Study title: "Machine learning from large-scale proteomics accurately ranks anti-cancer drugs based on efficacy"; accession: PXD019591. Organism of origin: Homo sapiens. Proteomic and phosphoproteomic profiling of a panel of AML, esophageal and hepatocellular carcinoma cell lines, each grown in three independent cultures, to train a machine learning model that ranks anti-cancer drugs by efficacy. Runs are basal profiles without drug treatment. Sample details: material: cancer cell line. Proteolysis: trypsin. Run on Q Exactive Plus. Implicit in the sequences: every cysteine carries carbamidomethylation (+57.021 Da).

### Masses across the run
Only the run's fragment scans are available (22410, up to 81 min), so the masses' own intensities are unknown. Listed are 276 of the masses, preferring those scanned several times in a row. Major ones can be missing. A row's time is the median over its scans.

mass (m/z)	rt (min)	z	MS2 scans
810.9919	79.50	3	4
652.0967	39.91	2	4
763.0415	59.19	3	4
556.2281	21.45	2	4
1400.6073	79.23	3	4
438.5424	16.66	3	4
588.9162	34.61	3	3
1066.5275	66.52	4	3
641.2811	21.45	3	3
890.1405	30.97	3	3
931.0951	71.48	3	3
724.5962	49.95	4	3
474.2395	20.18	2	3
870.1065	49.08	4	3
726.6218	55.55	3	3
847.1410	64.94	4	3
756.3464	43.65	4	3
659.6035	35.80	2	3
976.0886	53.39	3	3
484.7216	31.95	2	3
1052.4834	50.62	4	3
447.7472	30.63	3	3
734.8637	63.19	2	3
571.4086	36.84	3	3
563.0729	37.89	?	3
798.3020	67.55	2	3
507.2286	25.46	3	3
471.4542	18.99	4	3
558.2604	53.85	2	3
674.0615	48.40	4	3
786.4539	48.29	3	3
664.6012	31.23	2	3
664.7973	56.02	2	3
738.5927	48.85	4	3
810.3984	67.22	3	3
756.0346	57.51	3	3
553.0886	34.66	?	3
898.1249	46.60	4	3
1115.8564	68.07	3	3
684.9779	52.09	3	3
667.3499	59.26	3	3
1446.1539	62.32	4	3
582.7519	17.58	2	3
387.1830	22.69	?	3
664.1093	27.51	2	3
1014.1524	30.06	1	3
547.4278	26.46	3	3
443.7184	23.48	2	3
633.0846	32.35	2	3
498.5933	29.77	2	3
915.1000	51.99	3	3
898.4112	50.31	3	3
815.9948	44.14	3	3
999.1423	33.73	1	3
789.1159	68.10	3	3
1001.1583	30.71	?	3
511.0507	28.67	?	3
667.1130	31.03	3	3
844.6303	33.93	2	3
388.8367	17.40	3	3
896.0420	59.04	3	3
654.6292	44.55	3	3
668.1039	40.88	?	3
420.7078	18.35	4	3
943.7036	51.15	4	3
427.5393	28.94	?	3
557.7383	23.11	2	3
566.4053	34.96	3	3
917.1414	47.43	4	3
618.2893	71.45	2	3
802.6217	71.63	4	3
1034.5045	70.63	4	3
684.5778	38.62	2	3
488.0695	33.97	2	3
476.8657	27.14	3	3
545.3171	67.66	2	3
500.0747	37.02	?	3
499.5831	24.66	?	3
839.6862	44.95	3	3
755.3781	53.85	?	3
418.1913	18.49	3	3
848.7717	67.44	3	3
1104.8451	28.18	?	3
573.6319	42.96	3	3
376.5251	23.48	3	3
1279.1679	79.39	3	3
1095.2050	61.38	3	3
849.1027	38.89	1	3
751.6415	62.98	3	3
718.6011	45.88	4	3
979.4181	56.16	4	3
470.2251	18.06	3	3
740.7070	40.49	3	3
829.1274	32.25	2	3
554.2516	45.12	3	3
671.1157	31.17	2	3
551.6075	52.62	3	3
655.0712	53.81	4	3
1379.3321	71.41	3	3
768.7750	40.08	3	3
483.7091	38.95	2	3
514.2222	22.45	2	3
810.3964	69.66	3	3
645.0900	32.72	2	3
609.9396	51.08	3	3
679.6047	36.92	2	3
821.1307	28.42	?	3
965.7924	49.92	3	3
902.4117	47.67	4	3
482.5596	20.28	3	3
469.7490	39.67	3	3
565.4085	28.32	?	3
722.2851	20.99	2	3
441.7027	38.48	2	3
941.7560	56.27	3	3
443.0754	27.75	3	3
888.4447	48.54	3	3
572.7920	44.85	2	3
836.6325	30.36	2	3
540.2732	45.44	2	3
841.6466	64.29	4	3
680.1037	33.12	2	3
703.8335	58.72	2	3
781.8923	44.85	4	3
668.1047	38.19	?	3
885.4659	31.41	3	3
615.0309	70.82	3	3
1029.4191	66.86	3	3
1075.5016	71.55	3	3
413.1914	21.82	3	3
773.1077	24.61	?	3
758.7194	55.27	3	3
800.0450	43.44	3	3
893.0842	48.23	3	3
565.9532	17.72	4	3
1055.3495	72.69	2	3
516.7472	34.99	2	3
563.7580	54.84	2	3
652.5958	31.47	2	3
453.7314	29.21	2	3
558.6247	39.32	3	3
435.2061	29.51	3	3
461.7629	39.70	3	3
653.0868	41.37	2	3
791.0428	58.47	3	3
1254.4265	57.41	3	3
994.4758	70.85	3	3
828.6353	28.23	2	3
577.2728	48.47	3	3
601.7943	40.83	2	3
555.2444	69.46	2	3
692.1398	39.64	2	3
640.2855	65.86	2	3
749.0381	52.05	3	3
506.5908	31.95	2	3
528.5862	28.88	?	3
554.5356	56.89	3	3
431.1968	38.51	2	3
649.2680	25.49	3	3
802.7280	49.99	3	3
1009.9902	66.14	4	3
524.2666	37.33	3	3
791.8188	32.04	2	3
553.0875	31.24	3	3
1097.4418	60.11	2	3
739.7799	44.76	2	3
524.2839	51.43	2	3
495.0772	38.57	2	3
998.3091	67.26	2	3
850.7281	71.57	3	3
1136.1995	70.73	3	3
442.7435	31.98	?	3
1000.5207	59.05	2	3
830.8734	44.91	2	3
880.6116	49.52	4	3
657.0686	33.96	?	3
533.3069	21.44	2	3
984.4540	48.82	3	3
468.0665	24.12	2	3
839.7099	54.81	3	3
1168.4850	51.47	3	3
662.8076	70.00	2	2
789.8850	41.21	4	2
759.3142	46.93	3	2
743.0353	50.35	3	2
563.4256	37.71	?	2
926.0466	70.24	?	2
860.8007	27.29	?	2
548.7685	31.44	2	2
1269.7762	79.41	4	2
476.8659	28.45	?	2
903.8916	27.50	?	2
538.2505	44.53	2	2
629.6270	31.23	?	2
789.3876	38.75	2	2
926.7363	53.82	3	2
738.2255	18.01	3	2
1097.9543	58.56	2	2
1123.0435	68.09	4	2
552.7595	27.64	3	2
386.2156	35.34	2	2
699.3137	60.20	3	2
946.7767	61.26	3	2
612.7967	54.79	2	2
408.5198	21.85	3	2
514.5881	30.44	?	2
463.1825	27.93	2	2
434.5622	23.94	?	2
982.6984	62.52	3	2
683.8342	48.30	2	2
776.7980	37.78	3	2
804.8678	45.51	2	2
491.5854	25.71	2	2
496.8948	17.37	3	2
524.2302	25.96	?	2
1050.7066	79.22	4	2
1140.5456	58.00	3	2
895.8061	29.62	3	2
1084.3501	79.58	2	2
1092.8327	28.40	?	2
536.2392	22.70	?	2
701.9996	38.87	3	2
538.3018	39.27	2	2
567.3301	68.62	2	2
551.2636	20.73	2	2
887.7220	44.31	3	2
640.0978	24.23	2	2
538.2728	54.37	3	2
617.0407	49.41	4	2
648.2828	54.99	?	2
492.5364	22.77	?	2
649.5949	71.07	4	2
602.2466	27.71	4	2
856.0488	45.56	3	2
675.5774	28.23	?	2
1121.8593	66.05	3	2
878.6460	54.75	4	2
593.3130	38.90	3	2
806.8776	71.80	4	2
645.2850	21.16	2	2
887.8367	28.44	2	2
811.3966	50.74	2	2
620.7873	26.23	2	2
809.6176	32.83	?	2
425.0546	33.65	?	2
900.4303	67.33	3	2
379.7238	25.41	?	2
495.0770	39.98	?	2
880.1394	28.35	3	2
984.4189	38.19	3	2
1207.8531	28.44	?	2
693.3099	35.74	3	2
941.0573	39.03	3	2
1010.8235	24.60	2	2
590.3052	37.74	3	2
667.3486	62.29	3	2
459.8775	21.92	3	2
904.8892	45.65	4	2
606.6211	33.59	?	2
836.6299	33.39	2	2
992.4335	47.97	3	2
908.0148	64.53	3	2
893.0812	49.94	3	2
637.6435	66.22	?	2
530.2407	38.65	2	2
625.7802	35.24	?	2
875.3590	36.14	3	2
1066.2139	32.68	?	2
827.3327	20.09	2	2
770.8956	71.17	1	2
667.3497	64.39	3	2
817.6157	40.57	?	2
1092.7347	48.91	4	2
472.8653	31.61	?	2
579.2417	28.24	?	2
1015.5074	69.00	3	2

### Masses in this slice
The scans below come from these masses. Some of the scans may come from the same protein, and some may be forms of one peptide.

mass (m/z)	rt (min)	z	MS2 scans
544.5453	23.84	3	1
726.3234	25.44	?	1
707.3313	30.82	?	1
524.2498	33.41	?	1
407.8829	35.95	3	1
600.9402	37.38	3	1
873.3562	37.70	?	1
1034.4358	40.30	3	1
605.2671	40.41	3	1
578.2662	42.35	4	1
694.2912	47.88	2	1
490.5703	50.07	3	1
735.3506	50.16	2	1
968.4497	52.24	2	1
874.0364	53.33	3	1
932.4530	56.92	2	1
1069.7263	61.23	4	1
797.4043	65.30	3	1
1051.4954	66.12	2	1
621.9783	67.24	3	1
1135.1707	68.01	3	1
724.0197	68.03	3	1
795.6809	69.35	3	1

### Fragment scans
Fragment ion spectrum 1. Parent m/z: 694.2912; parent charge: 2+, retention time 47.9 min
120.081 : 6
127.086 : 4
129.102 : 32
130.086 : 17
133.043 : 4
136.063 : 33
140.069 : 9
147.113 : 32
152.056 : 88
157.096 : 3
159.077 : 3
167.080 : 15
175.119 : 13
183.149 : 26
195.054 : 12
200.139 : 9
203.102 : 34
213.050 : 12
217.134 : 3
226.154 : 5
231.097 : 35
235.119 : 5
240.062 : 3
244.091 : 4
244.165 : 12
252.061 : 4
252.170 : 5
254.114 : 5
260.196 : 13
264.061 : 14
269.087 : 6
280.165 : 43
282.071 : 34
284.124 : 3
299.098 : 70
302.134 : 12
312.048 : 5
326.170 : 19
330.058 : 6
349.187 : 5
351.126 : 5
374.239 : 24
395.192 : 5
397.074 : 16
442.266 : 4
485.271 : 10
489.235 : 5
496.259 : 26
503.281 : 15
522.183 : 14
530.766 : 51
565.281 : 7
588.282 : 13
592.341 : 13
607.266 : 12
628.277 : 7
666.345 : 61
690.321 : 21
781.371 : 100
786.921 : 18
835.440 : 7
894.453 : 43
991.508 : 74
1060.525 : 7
Top hit: NDS(ph)PLDYENIK
Assignment confidence: almost certain, 99%
Source protein: Regulator of hemoglobinization and erythroid cell expansion protein (RHEX, Q6ZWK4)
Marked peaks: 129.102 [y1-H2O], 130.086 [y1-NH3], 147.113 [y1], 213.050 [b2-NH3], 244.091 [int(EN)], 260.196 [y2], 299.098 [b3-H3PO4], 326.170 [int(PLD)], 374.239 [y3], 397.074 [b3], 485.271 [y4-H2O], 489.235 [int(PLDY)], 496.259 [y8²⁺], 503.281 [y4], 522.183 [int(DYEN)], 530.766 [y9-H3PO4²⁺], 588.282 [y10-H3PO4²⁺], 666.345 [y5], 781.371 [y6], 894.453 [y7], 991.508 [y8], 1060.525 [y9-H3PO4]

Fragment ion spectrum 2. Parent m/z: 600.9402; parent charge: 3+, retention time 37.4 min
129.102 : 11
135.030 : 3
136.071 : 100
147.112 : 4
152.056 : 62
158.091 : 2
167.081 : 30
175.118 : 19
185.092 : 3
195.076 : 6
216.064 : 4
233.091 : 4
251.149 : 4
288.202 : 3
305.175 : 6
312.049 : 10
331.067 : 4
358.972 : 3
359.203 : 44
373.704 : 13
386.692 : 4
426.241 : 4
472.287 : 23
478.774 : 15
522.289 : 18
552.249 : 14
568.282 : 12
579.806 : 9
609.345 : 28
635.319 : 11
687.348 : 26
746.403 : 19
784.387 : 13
Top hit: unassigned

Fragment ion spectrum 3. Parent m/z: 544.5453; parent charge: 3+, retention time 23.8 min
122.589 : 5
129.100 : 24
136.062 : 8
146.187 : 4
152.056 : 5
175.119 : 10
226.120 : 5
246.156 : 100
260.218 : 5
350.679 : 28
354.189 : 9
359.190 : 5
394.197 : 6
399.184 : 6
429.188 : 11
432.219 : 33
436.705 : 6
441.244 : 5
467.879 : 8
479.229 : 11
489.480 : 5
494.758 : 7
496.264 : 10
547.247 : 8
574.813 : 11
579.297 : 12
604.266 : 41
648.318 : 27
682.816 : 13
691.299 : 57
Top hit: AGS(ph)RPQS(ph)PSGDADAR
Assignment confidence: almost certain, 98%
Source protein: Kelch repeat and BTB domain-containing protein 11 (KBTBD11, O94819)
Marked peaks: 175.119 [y1], 226.120 [int(PQ)], 246.156 [y2], 354.189 [b4-H3PO4], 429.188 [y9-H3PO4²⁺], 432.219 [y4], 547.247 [y5], 579.297 [b6-H3PO4], 604.266 [y6], 691.299 [y7]

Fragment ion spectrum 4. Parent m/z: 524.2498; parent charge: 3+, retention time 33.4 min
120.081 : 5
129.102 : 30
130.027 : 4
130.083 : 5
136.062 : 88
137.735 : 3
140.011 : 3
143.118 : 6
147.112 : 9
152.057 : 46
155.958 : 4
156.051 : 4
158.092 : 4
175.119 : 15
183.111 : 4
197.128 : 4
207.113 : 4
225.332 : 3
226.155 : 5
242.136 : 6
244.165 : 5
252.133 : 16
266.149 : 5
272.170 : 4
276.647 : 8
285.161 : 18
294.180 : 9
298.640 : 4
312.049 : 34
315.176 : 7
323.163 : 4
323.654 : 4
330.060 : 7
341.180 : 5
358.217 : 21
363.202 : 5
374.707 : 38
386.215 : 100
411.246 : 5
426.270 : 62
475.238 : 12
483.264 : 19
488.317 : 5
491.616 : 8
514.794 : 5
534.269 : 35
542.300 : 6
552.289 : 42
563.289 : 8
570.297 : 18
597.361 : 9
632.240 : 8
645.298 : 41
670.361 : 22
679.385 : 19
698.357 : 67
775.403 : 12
Top hit: RSAAPSQLQGNS(ph)FK
Assignment confidence: almost certain, 99%
Source protein: DNA repair and recombination protein RAD54B (RAD54B, Q9Y620)
Marked peaks: 120.081 [F immonium], 129.102 [y1-H2O], 147.112 [y1], 158.092 [b3²⁺], 242.136 [b5²⁺], 276.647 [b6-H2O²⁺], 294.180 [y2], 315.176 [b3], 358.217 [a4], 363.202 [y3-H3PO4], 386.215 [b4], 483.264 [b5], 534.269 [y5-H3PO4], 542.300 [a6], 552.289 [b6-H2O], 570.297 [b6], 632.240 [y5], 670.361 [a7], 698.357 [b7], 775.403 [y7-H3PO4]

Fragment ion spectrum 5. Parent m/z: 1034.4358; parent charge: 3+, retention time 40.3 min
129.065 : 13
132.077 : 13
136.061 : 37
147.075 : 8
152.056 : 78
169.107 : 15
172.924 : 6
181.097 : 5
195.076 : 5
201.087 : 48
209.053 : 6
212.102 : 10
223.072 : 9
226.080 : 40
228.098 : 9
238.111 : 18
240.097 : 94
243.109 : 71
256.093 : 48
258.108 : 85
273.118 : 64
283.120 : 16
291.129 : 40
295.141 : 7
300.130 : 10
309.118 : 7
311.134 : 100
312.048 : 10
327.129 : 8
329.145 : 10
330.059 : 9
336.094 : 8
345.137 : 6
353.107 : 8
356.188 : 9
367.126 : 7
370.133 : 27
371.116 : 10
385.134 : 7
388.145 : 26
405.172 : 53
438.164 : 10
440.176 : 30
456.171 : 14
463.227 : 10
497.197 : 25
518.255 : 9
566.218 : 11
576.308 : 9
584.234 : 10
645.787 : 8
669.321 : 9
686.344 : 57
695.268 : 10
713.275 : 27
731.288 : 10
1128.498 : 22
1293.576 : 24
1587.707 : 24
Top hit: EQAEGSEPTSGTEGPEHSVNGPAS(ph)PALNQGS
Assignment confidence: less likely, 25%
Alternatives: EQAEGSEPTS(ph)GTEGPEHSVNGPASPALNQGS [less likely, 10%]; EQAEGSEPTSGTEGPEHS(ph)VNGPASPALNQGS [less likely, 10%]; EQAEGSEPT(ph)SGTEGPEHSVNGPASPALNQGS [less likely, 5%]; another sequence or form [about even, 50%]
The doubt is over which residue is modified.
Source protein: Receptor-type tyrosine-protein phosphatase C (PTPRC, P08575), if the peptide is right
Marked peaks (first sequence): 201.087 [int(AE)], 240.097 [b2-H2O], 243.109 [int(NQ)], 258.108 [b2], 273.118 [y3-H2O], 291.129 [y3], 300.130 [int(NQG)], 311.134 [b3-H2O], 329.145 [b3], 336.094 [int(PAS(ph))], 345.137 [int(AEGS)], 388.145 [y4-NH3], 405.172 [y4], 440.176 [b4-H2O], 497.197 [b5-H2O], 518.255 [y5], 584.234 [b6-H2O], 669.321 [y7-NH3], 686.344 [y7], 713.275 [b7-H2O], 731.288 [b7]

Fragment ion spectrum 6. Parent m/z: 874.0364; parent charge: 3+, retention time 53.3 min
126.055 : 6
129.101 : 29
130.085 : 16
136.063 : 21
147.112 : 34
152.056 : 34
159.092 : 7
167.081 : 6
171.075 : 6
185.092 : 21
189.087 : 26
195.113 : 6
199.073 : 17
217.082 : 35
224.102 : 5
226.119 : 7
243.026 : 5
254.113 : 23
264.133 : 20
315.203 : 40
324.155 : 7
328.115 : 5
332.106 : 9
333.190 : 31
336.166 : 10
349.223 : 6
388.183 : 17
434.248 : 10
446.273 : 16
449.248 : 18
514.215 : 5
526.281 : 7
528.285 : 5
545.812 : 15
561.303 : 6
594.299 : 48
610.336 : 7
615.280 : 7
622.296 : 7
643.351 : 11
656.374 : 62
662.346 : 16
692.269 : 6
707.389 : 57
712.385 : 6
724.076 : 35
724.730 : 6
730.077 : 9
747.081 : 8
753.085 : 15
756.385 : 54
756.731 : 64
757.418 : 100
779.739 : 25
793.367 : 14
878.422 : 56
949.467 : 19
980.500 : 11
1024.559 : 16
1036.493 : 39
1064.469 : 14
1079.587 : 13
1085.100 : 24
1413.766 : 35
Top hit: SEDS(ph)LLRNSDEEESASESELWK
Assignment confidence: about even, 55%
Alternatives: SEDSLLRNS(ph)DEEESASESELWK [less likely, 35%]
The doubt is over which residue is modified.
Source protein: Protein FRA10AC1 (FRA10AC1, Q70Z53)
Marked peaks (first sequence): 129.101 [y1-H2O], 130.085 [y1-NH3], 147.112 [y1], 159.092 [W immonium], 189.087 [a2], 199.073 [b2-H2O], 217.082 [b2], 332.106 [b3], 333.190 [y2], 446.273 [y3], 514.215 [b5-H3PO4], 662.346 [y5], 878.422 [y7], 949.467 [y8], 1036.493 [y9]

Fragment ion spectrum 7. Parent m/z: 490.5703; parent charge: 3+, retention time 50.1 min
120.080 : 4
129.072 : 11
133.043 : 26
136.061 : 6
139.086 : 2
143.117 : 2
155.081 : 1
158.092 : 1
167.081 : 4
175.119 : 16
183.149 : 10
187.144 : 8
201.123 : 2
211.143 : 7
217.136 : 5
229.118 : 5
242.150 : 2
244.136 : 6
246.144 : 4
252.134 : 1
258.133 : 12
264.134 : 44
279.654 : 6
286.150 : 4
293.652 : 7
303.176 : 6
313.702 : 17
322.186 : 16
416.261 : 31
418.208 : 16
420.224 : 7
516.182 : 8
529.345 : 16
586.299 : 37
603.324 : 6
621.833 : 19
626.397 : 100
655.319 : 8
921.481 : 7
Top hit: S(ph)PPPGPACPLLQR
Assignment confidence: almost certain, 99%
Source protein: Rho GTPase-activating protein 9 (ARHGAP9, Q9BRR9)
Marked peaks: 133.043 [C(cam) immonium], 155.081 [int(PG)], 158.092 [y1-NH3], 167.081 [b2-H3PO4], 175.119 [y1], 183.149 [int(PL-CO)], 211.143 [int(PL)], 242.150 [int(LQ)], 252.134 [int(PPG)], 264.134 [b3-H3PO4], 286.150 [y2-NH3], 303.176 [y2], 313.702 [y5²⁺], 416.261 [y3], 418.208 [b5-H3PO4], 420.224 [int(PPGPA)], 516.182 [b5], 529.345 [y4], 586.299 [b7-H3PO4], 603.324 [y11²⁺], 626.397 [y5]

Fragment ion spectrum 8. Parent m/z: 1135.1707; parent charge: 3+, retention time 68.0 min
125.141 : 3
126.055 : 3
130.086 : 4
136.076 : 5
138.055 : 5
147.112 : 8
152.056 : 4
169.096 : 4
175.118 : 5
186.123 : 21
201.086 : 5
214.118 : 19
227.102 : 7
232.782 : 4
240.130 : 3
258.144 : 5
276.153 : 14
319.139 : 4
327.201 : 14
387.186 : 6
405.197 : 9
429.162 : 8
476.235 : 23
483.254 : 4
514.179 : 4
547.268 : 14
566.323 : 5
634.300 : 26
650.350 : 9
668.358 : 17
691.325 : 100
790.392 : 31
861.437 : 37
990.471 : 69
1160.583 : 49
Top hit: NVLSSLAVYAEDS(ph)EPESDGEAGIEAVGSAAEEK
Assignment confidence: about even, 40%
Alternatives: NVLSSLAVYAEDSEPES(ph)DGEAGIEAVGSAAEEK [about even, 40%]; another sequence or form [less likely, 20%]
The doubt is over which residue is modified.
Source protein: SAP30-binding protein (SAP30BP, Q9UHR5), if the peptide is right
Marked peaks (first sequence): 130.086 [y1-NH3], 136.076 [Y immonium], 147.112 [y1], 186.123 [a2], 201.086 [int(AE)], 214.118 [b2], 227.102 [int(EP)], 258.144 [y2-H2O], 276.153 [y2], 327.201 [b3], 387.186 [y3-H2O], 405.197 [y3], 429.162 [int(PESD)], 476.235 [y4], 483.254 [b5-H2O], 547.268 [y5], 634.300 [y6], 668.358 [b7-NH3], 691.325 [y7], 790.392 [y8], 861.437 [y9], 990.471 [y10], 1160.583 [y12]

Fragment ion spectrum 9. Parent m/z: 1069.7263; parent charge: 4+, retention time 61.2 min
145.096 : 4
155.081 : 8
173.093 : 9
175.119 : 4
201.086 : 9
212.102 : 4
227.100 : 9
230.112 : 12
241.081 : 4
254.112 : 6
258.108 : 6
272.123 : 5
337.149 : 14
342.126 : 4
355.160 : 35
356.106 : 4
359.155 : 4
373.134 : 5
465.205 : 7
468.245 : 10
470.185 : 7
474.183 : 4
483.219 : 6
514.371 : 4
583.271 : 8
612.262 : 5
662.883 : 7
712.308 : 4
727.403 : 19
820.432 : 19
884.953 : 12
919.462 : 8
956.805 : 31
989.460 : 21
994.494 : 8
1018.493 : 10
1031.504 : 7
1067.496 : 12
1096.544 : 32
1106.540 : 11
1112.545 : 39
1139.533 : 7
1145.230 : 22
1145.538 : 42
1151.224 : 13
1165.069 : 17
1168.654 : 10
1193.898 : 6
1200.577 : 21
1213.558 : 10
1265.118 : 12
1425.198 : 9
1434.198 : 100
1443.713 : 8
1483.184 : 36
Top hit: EAATQEDPEQLPELEAHGVS(ph)ES(ph)EGEERPVAEEEILLR
Assignment confidence: highly likely, 85%
Alternatives: another sequence or form [less likely, 15%]
Source protein: U3 small nucleolar RNA-associated protein 14 homolog A (UTP14A, Q9BVJ6)
Marked peaks: 173.093 [a2], 175.119 [y1], 201.086 [b2], 254.112 [b3-H2O], 272.123 [b3], 342.126 [int(EDP)], 355.160 [b4-H2O], 359.155 [int(TQE)], 373.134 [int(QED)], 468.245 [int(PEQL)], 470.185 [int(QEDP)], 474.183 [int(TQED)], 483.219 [b5-H2O], 514.371 [y4], 612.262 [b6-H2O], 662.883 [y11²⁺], 727.403 [y12²⁺], 820.432 [y14²⁺], 884.953 [y15²⁺], 919.462 [y16-H3PO4²⁺], 1067.496 [y18-H3PO4²⁺], 1168.654 [y10]

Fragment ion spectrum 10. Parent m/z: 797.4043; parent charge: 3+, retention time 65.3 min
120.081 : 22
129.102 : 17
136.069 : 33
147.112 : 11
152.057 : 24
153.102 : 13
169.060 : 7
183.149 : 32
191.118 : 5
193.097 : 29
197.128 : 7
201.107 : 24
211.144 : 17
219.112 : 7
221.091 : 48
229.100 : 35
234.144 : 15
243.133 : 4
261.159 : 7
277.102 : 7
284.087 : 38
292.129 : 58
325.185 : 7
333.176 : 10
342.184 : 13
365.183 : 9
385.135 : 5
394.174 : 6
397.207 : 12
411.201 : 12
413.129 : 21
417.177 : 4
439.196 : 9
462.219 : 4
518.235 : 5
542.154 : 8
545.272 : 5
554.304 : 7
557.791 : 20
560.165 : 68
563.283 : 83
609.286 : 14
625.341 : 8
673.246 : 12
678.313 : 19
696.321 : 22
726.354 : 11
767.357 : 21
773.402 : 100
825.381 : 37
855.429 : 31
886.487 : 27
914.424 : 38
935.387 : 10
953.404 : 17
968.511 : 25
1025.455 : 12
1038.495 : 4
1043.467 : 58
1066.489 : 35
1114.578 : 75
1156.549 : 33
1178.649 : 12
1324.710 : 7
Top hit: LSRQS(ph)ATEIPLPMLPLADTEK
Assignment confidence: about even, 45%
Alternatives: LS(ph)RQSATEIPLPMLPLADTEK [about even, 40%]; another sequence or form [less likely, 15%]
The doubt is over which residue is modified.
Source protein: Septin-1 (SEPTIN1, Q8WYJ6)
Marked peaks (first sequence): 129.102 [y1-H2O], 147.112 [y1], 342.184 [int(LPM)], 397.207 [int(PLAD)], 554.304 [b5-H3PO4], 557.791 [y10²⁺], 625.341 [b6-H3PO4], 773.402 [y7], 855.429 [b8-H3PO4], 886.487 [y8], 935.387 [b8-H2O], 953.404 [b8], 968.511 [b9-H3PO4], 1038.495 [a9], 1066.489 [b9], 1114.578 [y10], 1178.649 [b11-H3PO4], 1324.710 [y12]
Likely also present: GYAFIEFASFEDAK (2+, m/z 797.87): 221.091 [b2], 292.129 [b3], 333.176 [y3], 439.196 [b4], 462.219 [y4], 609.286 [y5], 696.321 [y6], 767.357 [y7], 914.424 [y8], 1043.467 [y9], 1156.549 [y10]

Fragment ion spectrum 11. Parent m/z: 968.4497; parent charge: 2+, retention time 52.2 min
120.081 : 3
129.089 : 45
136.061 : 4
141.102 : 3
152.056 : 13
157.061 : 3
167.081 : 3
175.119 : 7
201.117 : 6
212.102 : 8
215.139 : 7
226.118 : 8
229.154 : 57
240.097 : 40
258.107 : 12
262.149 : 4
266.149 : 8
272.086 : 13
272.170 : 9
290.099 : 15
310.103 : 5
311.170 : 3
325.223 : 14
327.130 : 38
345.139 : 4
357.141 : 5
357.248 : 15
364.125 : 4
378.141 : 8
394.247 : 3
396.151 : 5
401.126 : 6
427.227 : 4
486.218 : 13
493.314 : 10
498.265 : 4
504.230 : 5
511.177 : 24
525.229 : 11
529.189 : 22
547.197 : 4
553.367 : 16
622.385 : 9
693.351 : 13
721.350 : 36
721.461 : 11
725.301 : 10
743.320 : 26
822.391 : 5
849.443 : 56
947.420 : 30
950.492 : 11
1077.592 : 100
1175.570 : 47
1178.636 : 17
Top hit: EQSSDLTPSGDVS(ph)PVKPL
Assignment confidence: almost certain, 99%
Source protein: Microprocessor complex subunit DGCR8 (DGCR8, Q8WYQ5)
Marked peaks: 215.139 [int(LT)], 229.154 [y2], 240.097 [b2-H2O], 258.107 [b2], 272.086 [int(SSD-H2O)], 290.099 [int(SSD)], 325.223 [int(PVK)], 327.130 [b3-H2O], 345.139 [b3], 357.141 [int(PSGD)], 357.248 [y3], 364.125 [int(VS(ph)P)], 529.189 [b5-H2O], 547.197 [b5], 553.367 [y5], 622.385 [y6-H3PO4], 721.461 [y7-H3PO4], 743.320 [b7-H2O], 1077.592 [y11-H3PO4], 1175.570 [y11], 1178.636 [y12-H3PO4]

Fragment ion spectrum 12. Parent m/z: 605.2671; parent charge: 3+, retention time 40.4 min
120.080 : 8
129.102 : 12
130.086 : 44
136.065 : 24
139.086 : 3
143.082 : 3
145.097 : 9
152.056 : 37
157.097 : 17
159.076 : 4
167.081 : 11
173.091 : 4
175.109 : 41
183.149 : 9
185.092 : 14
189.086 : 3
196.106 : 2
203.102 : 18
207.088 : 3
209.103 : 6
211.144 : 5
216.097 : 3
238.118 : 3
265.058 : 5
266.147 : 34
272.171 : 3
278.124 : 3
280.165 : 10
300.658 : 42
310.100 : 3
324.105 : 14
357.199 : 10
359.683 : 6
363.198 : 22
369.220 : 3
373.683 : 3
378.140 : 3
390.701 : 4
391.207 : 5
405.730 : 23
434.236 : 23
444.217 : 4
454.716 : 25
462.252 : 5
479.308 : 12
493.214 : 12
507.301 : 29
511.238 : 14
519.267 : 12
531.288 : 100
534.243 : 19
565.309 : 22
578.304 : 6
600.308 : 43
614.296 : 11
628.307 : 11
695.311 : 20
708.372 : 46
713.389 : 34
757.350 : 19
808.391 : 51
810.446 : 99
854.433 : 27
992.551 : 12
Top hit: TTSQAHS(ph)LPLS(ph)PASTR
Assignment confidence: highly likely, 95%
Source protein: Nuclear factor NF-kappa-B p105 subunit (NFKB1, P19838)
Marked peaks: 159.076 [int(AS)], 175.109 [a2], 183.149 [int(LP-CO)], 185.092 [b2-H2O], 189.086 [int(TS)], 203.102 [b2], 209.103 [int(AH)], 211.144 [int(LP)], 216.097 [int(SQ)], 265.058 [int(S(ph)P)], 266.147 [y5²⁺], 300.658 [y6-H3PO4²⁺], 357.199 [y7-H3PO4²⁺], 363.198 [y3], 378.140 [int(S(ph)LP)], 405.730 [y8-H3PO4²⁺], 434.236 [y4], 454.716 [y8²⁺], 493.214 [b9-H2O²⁺], 531.288 [y5], 600.308 [y6-H3PO4], 614.296 [y11-H3PO4²⁺], 695.311 [b7-H3PO4], 713.389 [y7-H3PO4], 808.391 [b8-H3PO4], 810.446 [y8-H3PO4]

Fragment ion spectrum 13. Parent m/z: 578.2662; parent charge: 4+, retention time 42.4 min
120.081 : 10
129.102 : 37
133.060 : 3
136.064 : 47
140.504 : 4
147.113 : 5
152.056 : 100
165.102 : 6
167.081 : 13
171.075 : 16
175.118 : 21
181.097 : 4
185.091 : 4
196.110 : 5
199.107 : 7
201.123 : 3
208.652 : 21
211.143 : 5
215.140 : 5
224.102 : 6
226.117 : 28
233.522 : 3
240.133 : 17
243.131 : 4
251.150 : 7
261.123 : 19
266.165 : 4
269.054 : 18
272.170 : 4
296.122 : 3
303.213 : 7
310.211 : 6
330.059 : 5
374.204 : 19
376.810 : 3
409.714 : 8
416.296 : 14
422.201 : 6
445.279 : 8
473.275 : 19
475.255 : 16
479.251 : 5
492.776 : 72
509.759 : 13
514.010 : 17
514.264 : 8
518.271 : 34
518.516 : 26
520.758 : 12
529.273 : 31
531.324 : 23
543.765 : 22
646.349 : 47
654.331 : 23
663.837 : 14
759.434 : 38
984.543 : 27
Top hit: TS(ph)PLKDNPS(ph)PEPQLDDIKR
Assignment confidence: more likely than not, 80%
Alternatives: T(ph)SPLKDNPS(ph)PEPQLDDIKR [less likely, 10%]
The doubt is over which residue is modified.
Source protein: ELL-associated factor 1 (EAF1, Q96JC9)
Marked peaks (first sequence): 171.075 [b2-H3PO4], 175.118 [y1], 208.652 [y3²⁺], 266.165 [y4²⁺], 269.054 [b2], 303.213 [y2], 416.296 [y3], 492.776 [y8²⁺], 531.324 [y4], 646.349 [y5], 759.434 [y6], 984.543 [y8]

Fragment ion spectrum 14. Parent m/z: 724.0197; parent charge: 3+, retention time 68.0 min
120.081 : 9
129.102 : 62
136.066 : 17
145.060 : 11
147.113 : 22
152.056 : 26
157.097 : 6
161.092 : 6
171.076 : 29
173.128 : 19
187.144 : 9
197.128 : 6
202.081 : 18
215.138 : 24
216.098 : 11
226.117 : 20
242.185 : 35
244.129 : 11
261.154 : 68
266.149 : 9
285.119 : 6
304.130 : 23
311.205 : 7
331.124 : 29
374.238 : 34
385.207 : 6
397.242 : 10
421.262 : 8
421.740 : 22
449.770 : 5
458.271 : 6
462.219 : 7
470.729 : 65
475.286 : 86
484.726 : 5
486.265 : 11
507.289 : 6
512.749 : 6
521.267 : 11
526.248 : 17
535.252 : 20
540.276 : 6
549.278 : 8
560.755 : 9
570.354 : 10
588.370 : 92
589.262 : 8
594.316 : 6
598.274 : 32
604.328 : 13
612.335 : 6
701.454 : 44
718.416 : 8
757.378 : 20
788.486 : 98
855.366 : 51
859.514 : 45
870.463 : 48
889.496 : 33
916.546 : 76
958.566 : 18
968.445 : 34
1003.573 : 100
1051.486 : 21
Top hit: KLS(ph)FTES(ph)LTSGASLLTLNK
Assignment confidence: about even, 55%
Alternatives: KLS(ph)FT(ph)ESLTSGASLLTLNK [less likely, 25%]; KLSFT(ph)ES(ph)LTSGASLLTLNK [less likely, 20%]
The doubt is over which residue is modified.
Source protein: Nuclear factor NF-kappa-B p105 subunit (NFKB1, P19838)
Marked peaks (first sequence): 120.081 [F immonium], 129.102 [y1-H2O], 145.060 [int(SG)], 147.113 [y1], 187.144 [int(LT-CO)], 197.128 [int(LT-H2O)], 215.138 [int(LT)], 216.098 [int(SGA)], 242.185 [b2], 244.129 [y2-NH3], 261.154 [y2], 311.205 [b3-H3PO4], 374.238 [y3], 421.262 [y8-H2O²⁺], 449.770 [y9-H2O²⁺], 458.271 [b4-H3PO4], 475.286 [y4], 484.726 [b8-H3PO4²⁺], 535.252 [b9-H3PO4²⁺], 570.354 [y5-H2O], 588.370 [y5], 701.454 [y6], 757.378 [y14²⁺], 788.486 [y7], 855.366 [b7-H3PO4], 859.514 [y8], 916.546 [y9], 968.445 [b8-H3PO4], 1003.573 [y10]

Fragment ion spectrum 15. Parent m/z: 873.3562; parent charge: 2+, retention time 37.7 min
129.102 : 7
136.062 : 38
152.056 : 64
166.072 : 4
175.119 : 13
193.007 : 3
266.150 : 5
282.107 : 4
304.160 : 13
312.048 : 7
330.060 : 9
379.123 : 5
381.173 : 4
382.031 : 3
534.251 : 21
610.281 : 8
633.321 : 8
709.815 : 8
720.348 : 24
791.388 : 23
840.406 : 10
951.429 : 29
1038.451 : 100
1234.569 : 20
Top hit: AGTDS(ph)PVSCASVTEER
Assignment confidence: almost certain, 98%
Source protein: Cell division cycle-associated protein 2 (CDCA2, Q69YH5)
Marked peaks: 175.119 [y1], 304.160 [y2], 534.251 [y4], 610.281 [b7-H3PO4], 633.321 [y5], 709.815 [y13-H3PO4²⁺], 720.348 [y6], 791.388 [y7], 1038.451 [y9], 1234.569 [y11]

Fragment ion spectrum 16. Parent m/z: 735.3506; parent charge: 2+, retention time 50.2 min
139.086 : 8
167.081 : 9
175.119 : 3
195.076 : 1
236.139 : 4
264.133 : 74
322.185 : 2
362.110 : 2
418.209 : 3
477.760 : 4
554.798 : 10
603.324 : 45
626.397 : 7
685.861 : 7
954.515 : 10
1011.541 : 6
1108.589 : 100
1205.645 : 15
The same neutral mass as scan 7, in a different charge state and at about the same time. The peaks in common include scan 7's y1, y5 and y11²⁺.
Top hit: S(ph)PPPGPACPLLQR
Assignment confidence: almost certain, 99%
Source protein: Rho GTPase-activating protein 9 (ARHGAP9, Q9BRR9)
Marked peaks: 167.081 [b2-H3PO4], 175.119 [y1], 264.133 [b3-H3PO4], 362.110 [b3], 418.209 [b5-H3PO4], 477.760 [y8²⁺], 554.798 [y10²⁺], 603.324 [y11²⁺], 626.397 [y5], 954.515 [y8], 1011.541 [y9], 1108.589 [y10], 1205.645 [y11]

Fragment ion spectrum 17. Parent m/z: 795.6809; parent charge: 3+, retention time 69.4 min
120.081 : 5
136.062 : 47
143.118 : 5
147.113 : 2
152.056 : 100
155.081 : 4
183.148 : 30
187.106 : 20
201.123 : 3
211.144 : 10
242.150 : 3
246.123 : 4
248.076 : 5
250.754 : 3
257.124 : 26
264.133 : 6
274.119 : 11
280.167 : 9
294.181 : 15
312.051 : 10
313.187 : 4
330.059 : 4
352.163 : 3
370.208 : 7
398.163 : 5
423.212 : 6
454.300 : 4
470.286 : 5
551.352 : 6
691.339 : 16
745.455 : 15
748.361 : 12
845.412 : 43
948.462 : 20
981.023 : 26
Top hit: SWPLS(ph)ISDSDSGLDPGPGAGDFK
Assignment confidence: less likely, 30%
Alternatives: SWPLSISDSDS(ph)GLDPGPGAGDFK [less likely, 20%]; SWPLSIS(ph)DSDSGLDPGPGAGDFK [less likely, 20%]; SWPLSISDS(ph)DSGLDPGPGAGDFK [less likely, 20%]; another sequence or form [less likely, 10%]
The doubt is over which residue is modified.
Source protein: Rho GTPase-activating protein 45 (ARHGAP45, Q92619)
Marked peaks (first sequence): 120.081 [F immonium], 147.113 [y1], 246.123 [a2], 274.119 [b2], 294.181 [y2], 398.163 [int(PGAGD)], 423.212 [y9²⁺], 691.339 [y7], 748.361 [y8], 845.412 [y9]

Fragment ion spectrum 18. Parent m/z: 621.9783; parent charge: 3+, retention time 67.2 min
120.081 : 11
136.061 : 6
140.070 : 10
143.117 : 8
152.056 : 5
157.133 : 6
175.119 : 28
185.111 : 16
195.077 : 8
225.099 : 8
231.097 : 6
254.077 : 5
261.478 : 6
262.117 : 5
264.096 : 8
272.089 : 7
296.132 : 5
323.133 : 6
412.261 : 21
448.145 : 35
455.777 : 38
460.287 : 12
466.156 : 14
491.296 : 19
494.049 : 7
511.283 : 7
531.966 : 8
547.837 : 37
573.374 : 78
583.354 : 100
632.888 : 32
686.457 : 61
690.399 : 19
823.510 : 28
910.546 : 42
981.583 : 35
Top hit: ETS(ph)SDVALASHILTALR
Assignment confidence: about even, 55%
Alternatives: ETSS(ph)DVALASHILTALR [less likely, 30%]; ET(ph)SSDVALASHILTALR [less likely, 10%]
The doubt is over which residue is modified.
Source protein: DNA fragmentation factor subunit alpha (DFFA, O00273)
Marked peaks (first sequence): 175.119 [y1], 225.099 [int(SH)], 231.097 [b2], 296.132 [int(ASH)], 412.261 [y7²⁺], 455.777 [y8²⁺], 460.287 [y4], 491.296 [y9²⁺], 547.837 [y10²⁺], 573.374 [y5], 583.354 [y11²⁺], 632.888 [y12²⁺], 686.457 [y6], 690.399 [y13²⁺], 823.510 [y7], 910.546 [y8], 981.583 [y9]

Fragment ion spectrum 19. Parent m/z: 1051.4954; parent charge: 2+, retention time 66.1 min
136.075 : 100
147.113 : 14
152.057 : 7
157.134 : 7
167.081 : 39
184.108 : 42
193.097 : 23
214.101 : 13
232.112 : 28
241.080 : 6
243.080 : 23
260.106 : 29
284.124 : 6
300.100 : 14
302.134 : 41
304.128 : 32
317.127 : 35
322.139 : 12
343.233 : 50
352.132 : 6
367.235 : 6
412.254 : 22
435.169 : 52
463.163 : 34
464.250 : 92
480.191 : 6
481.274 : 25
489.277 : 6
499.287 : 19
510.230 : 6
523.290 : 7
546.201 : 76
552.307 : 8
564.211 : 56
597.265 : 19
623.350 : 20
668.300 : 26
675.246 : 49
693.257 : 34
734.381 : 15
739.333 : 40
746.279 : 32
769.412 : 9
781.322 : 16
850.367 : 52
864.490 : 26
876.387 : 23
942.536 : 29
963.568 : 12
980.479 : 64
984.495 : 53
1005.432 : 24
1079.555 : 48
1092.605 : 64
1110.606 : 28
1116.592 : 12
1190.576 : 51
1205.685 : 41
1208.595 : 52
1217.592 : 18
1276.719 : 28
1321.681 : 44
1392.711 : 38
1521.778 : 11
Top hit: QMGYTEAIEVIQAASS(ph)PVK
Assignment confidence: almost certain, 98%
Source protein: Nuclear factor NF-kappa-B p105 subunit (NFKB1, P19838)
Marked peaks: 136.075 [Y immonium], 147.113 [y1], 232.112 [a2], 243.080 [b2-NH3], 260.106 [b2], 284.124 [int(TEA-H2O)], 300.100 [b3-NH3], 302.134 [int(TEA)], 304.128 [int(GYT-H2O)], 317.127 [b3], 322.139 [int(GYT)], 343.233 [y3], 352.132 [int(MGY)], 412.254 [y4-H3PO4], 463.163 [b4-NH3], 480.191 [b4], 499.287 [y5-H3PO4], 510.230 [y4], 564.211 [b5-NH3], 597.265 [y5], 668.300 [y6], 693.257 [b6-NH3], 739.333 [y7], 769.412 [y8-H3PO4], 781.322 [b7], 850.367 [y8-NH3], 876.387 [b8-H2O], 980.479 [y9], 1005.432 [b9-H2O], 1079.555 [y10], 1110.606 [y11-H3PO4], 1190.576 [y11-H2O], 1208.595 [y11], 1217.592 [b11-H2O], 1321.681 [y12], 1392.711 [y13]

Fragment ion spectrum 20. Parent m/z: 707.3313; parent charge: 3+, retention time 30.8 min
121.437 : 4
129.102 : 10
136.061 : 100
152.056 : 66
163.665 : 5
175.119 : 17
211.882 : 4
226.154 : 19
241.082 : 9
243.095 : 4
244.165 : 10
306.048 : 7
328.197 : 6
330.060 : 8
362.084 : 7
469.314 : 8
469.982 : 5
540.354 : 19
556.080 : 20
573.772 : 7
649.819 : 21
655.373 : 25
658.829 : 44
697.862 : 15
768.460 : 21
Top hit: VTKNEEPS(ph)EEEIDAPKPK
Assignment confidence: more likely than not, 75%
Alternatives: VT(ph)KNEEPSEEEIDAPKPK [less likely, 15%]
The doubt is over which residue is modified.
Source protein: Nucleolar RNA helicase 2 (DDX21, Q9NR30)
Marked peaks (first sequence): 129.102 [y1-H2O], 226.154 [y2-H2O], 244.165 [y2], 328.197 [y6²⁺], 469.314 [y4], 540.354 [y5], 655.373 [y6], 768.460 [y7]

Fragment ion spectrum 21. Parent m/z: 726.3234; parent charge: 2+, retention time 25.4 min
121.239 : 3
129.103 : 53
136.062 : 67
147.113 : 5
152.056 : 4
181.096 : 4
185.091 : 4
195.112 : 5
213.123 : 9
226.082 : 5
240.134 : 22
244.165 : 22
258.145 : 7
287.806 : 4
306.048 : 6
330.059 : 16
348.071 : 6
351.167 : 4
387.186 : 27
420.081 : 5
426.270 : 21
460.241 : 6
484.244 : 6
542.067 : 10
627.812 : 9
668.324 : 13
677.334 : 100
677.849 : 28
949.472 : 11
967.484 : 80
Top hit: KEEPSQNDIS(ph)PK
Assignment confidence: highly likely, 85%
Alternatives: KEEPS(ph)QNDISPK [less likely, 15%]
The doubt is over which residue is modified.
Source protein: Nucleolar RNA helicase 2 (DDX21, Q9NR30)
Marked peaks (first sequence): 129.103 [y1-H2O], 147.113 [y1], 185.091 [int(PS)], 240.134 [b2-H2O], 244.165 [y2], 258.145 [b2], 387.186 [b3], 426.270 [y4-H3PO4], 484.244 [b4], 677.334 [prec-H3PO4²⁺], 967.484 [y9-H3PO4]

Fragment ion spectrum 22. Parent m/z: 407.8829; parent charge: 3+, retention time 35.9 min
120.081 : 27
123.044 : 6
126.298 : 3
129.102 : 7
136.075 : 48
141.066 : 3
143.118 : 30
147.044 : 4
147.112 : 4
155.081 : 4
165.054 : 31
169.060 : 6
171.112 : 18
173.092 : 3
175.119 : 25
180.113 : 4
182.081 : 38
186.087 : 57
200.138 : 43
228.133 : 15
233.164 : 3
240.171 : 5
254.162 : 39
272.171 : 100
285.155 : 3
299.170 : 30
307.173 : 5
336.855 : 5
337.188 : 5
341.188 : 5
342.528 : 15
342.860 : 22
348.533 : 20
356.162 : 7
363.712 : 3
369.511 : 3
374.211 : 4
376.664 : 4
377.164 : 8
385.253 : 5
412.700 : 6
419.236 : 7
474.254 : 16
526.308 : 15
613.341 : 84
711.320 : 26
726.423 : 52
Top hit: VANLLSGKS(ph)PR
Assignment confidence: almost certain, 98%
Source protein: Treacle protein (TCOF1, Q13428)
Marked peaks: 143.118 [a2], 171.112 [b2], 175.119 [y1], 186.087 [int(AN)], 200.138 [int(NL-CO)], 228.133 [int(NL)], 254.162 [y2-H2O], 272.171 [y2], 285.155 [b3], 299.170 [int(ANL)], 307.173 [y6-H3PO4²⁺], 341.188 [y3-H3PO4], 356.162 [y6²⁺], 363.712 [y7-H3PO4²⁺], 412.700 [y7²⁺], 526.308 [y5-H3PO4], 613.341 [y6-H3PO4], 711.320 [y6], 726.423 [y7-H3PO4]

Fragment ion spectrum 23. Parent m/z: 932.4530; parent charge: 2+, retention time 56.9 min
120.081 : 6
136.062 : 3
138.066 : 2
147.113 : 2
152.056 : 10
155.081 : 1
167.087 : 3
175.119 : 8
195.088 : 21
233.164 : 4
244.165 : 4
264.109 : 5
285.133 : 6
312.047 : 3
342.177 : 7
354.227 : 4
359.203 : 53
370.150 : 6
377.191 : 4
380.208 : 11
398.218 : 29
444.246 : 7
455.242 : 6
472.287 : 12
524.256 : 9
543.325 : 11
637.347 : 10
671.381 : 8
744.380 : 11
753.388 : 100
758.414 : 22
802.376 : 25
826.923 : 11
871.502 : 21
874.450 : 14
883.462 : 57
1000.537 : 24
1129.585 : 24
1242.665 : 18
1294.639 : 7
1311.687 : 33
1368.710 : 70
Top hit: LFHGS(ph)LEELSQALPSR
Assignment confidence: almost certain, 99%
Source protein: Rho GTPase-activating protein 9 (ARHGAP9, Q9BRR9)
Marked peaks: 120.081 [F immonium], 175.119 [y1], 195.088 [int(HG)], 233.164 [a2], 285.133 [int(FH)], 342.177 [y3-NH3], 359.203 [y3], 380.208 [b3-H2O], 398.218 [b3], 455.242 [b4], 472.287 [y4], 524.256 [b5-H3PO4], 543.325 [y5], 637.347 [b6-H3PO4], 671.381 [y6], 753.388 [y14-H3PO4²⁺], 758.414 [y7], 802.376 [y14²⁺], 826.923 [y15-H3PO4²⁺], 871.502 [y8], 883.462 [prec-H3PO4²⁺], 1000.537 [y9], 1129.585 [y10], 1242.665 [y11], 1294.639 [b12-H3PO4], 1311.687 [y12-H3PO4], 1368.710 [y13-H3PO4]

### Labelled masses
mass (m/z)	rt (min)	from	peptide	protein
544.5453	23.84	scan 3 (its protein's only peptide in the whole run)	AGS(ph)RPQS(ph)PSGDADAR	KBTBD11 (rests on one peptide)
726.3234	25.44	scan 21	KEEPSQNDIS(ph)PK (site uncertain)	DDX21
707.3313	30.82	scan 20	VTKNEEPS(ph)EEEIDAPKPK (site uncertain)	DDX21
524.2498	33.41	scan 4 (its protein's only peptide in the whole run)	RSAAPSQLQGNS(ph)FK	RAD54B (rests on one peptide)
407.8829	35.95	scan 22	VANLLSGKS(ph)PR	TCOF1
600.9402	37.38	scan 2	no label	-
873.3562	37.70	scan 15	AGTDS(ph)PVSCASVTEER	CDCA2
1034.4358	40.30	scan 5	EQAEGSEPTSGTEGPEHSVNGPAS(ph)PALNQGS (only a guess)	PTPRC, if the peptide is right
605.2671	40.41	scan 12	TTSQAHS(ph)LPLS(ph)PASTR	NFKB1
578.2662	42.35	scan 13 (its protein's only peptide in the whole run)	TS(ph)PLKDNPS(ph)PEPQLDDIKR (site uncertain)	EAF1 (rests on one peptide)
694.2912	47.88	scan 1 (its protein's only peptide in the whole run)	NDS(ph)PLDYENIK	RHEX (rests on one peptide)
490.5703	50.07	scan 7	S(ph)PPPGPACPLLQR	ARHGAP9
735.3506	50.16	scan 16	S(ph)PPPGPACPLLQR	ARHGAP9
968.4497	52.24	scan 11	EQSSDLTPSGDVS(ph)PVKPL	DGCR8
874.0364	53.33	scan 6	SEDS(ph)LLRNSDEEESASESELWK (site uncertain)	FRA10AC1
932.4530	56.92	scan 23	LFHGS(ph)LEELSQALPSR	ARHGAP9
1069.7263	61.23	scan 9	EAATQEDPEQLPELEAHGVS(ph)ES(ph)EGEERPVAEEEILLR	UTP14A
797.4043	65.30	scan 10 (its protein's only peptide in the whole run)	LSRQS(ph)ATEIPLPMLPLADTEK (site uncertain)	SEPTIN1 (rests on one peptide)
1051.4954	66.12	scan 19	QMGYTEAIEVIQAASS(ph)PVK	NFKB1
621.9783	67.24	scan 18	ETS(ph)SDVALASHILTALR (site uncertain)	DFFA
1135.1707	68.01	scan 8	NVLSSLAVYAEDS(ph)EPESDGEAGIEAVGSAAEEK (only a guess)	SAP30BP, if the peptide is right
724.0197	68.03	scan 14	KLS(ph)FTES(ph)LTSGASLLTLNK (site uncertain)	NFKB1
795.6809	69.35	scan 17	SWPLS(ph)ISDSDSGLDPGPGAGDFK (site uncertain)	ARHGAP45

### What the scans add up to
- Scans 7, 16 and 23: 2 peptides of Rho GTPase-activating protein 9 (ARHGAP9, Q9BRR9). These scans cover residues 109-124 and 203-215 of its 750 residues.
- Scans 12, 14 and 19: 3 peptides of Nuclear factor NF-kappa-B p105 subunit (NFKB1, P19838). These scans cover residues 878-912 and 935-953 of its 968 residues.
- Scans 20 and 21: 2 peptides of Nucleolar RNA helicase 2 (DDX21, Q9NR30). These scans cover residues 80-91 and 114-131 of its 783 residues.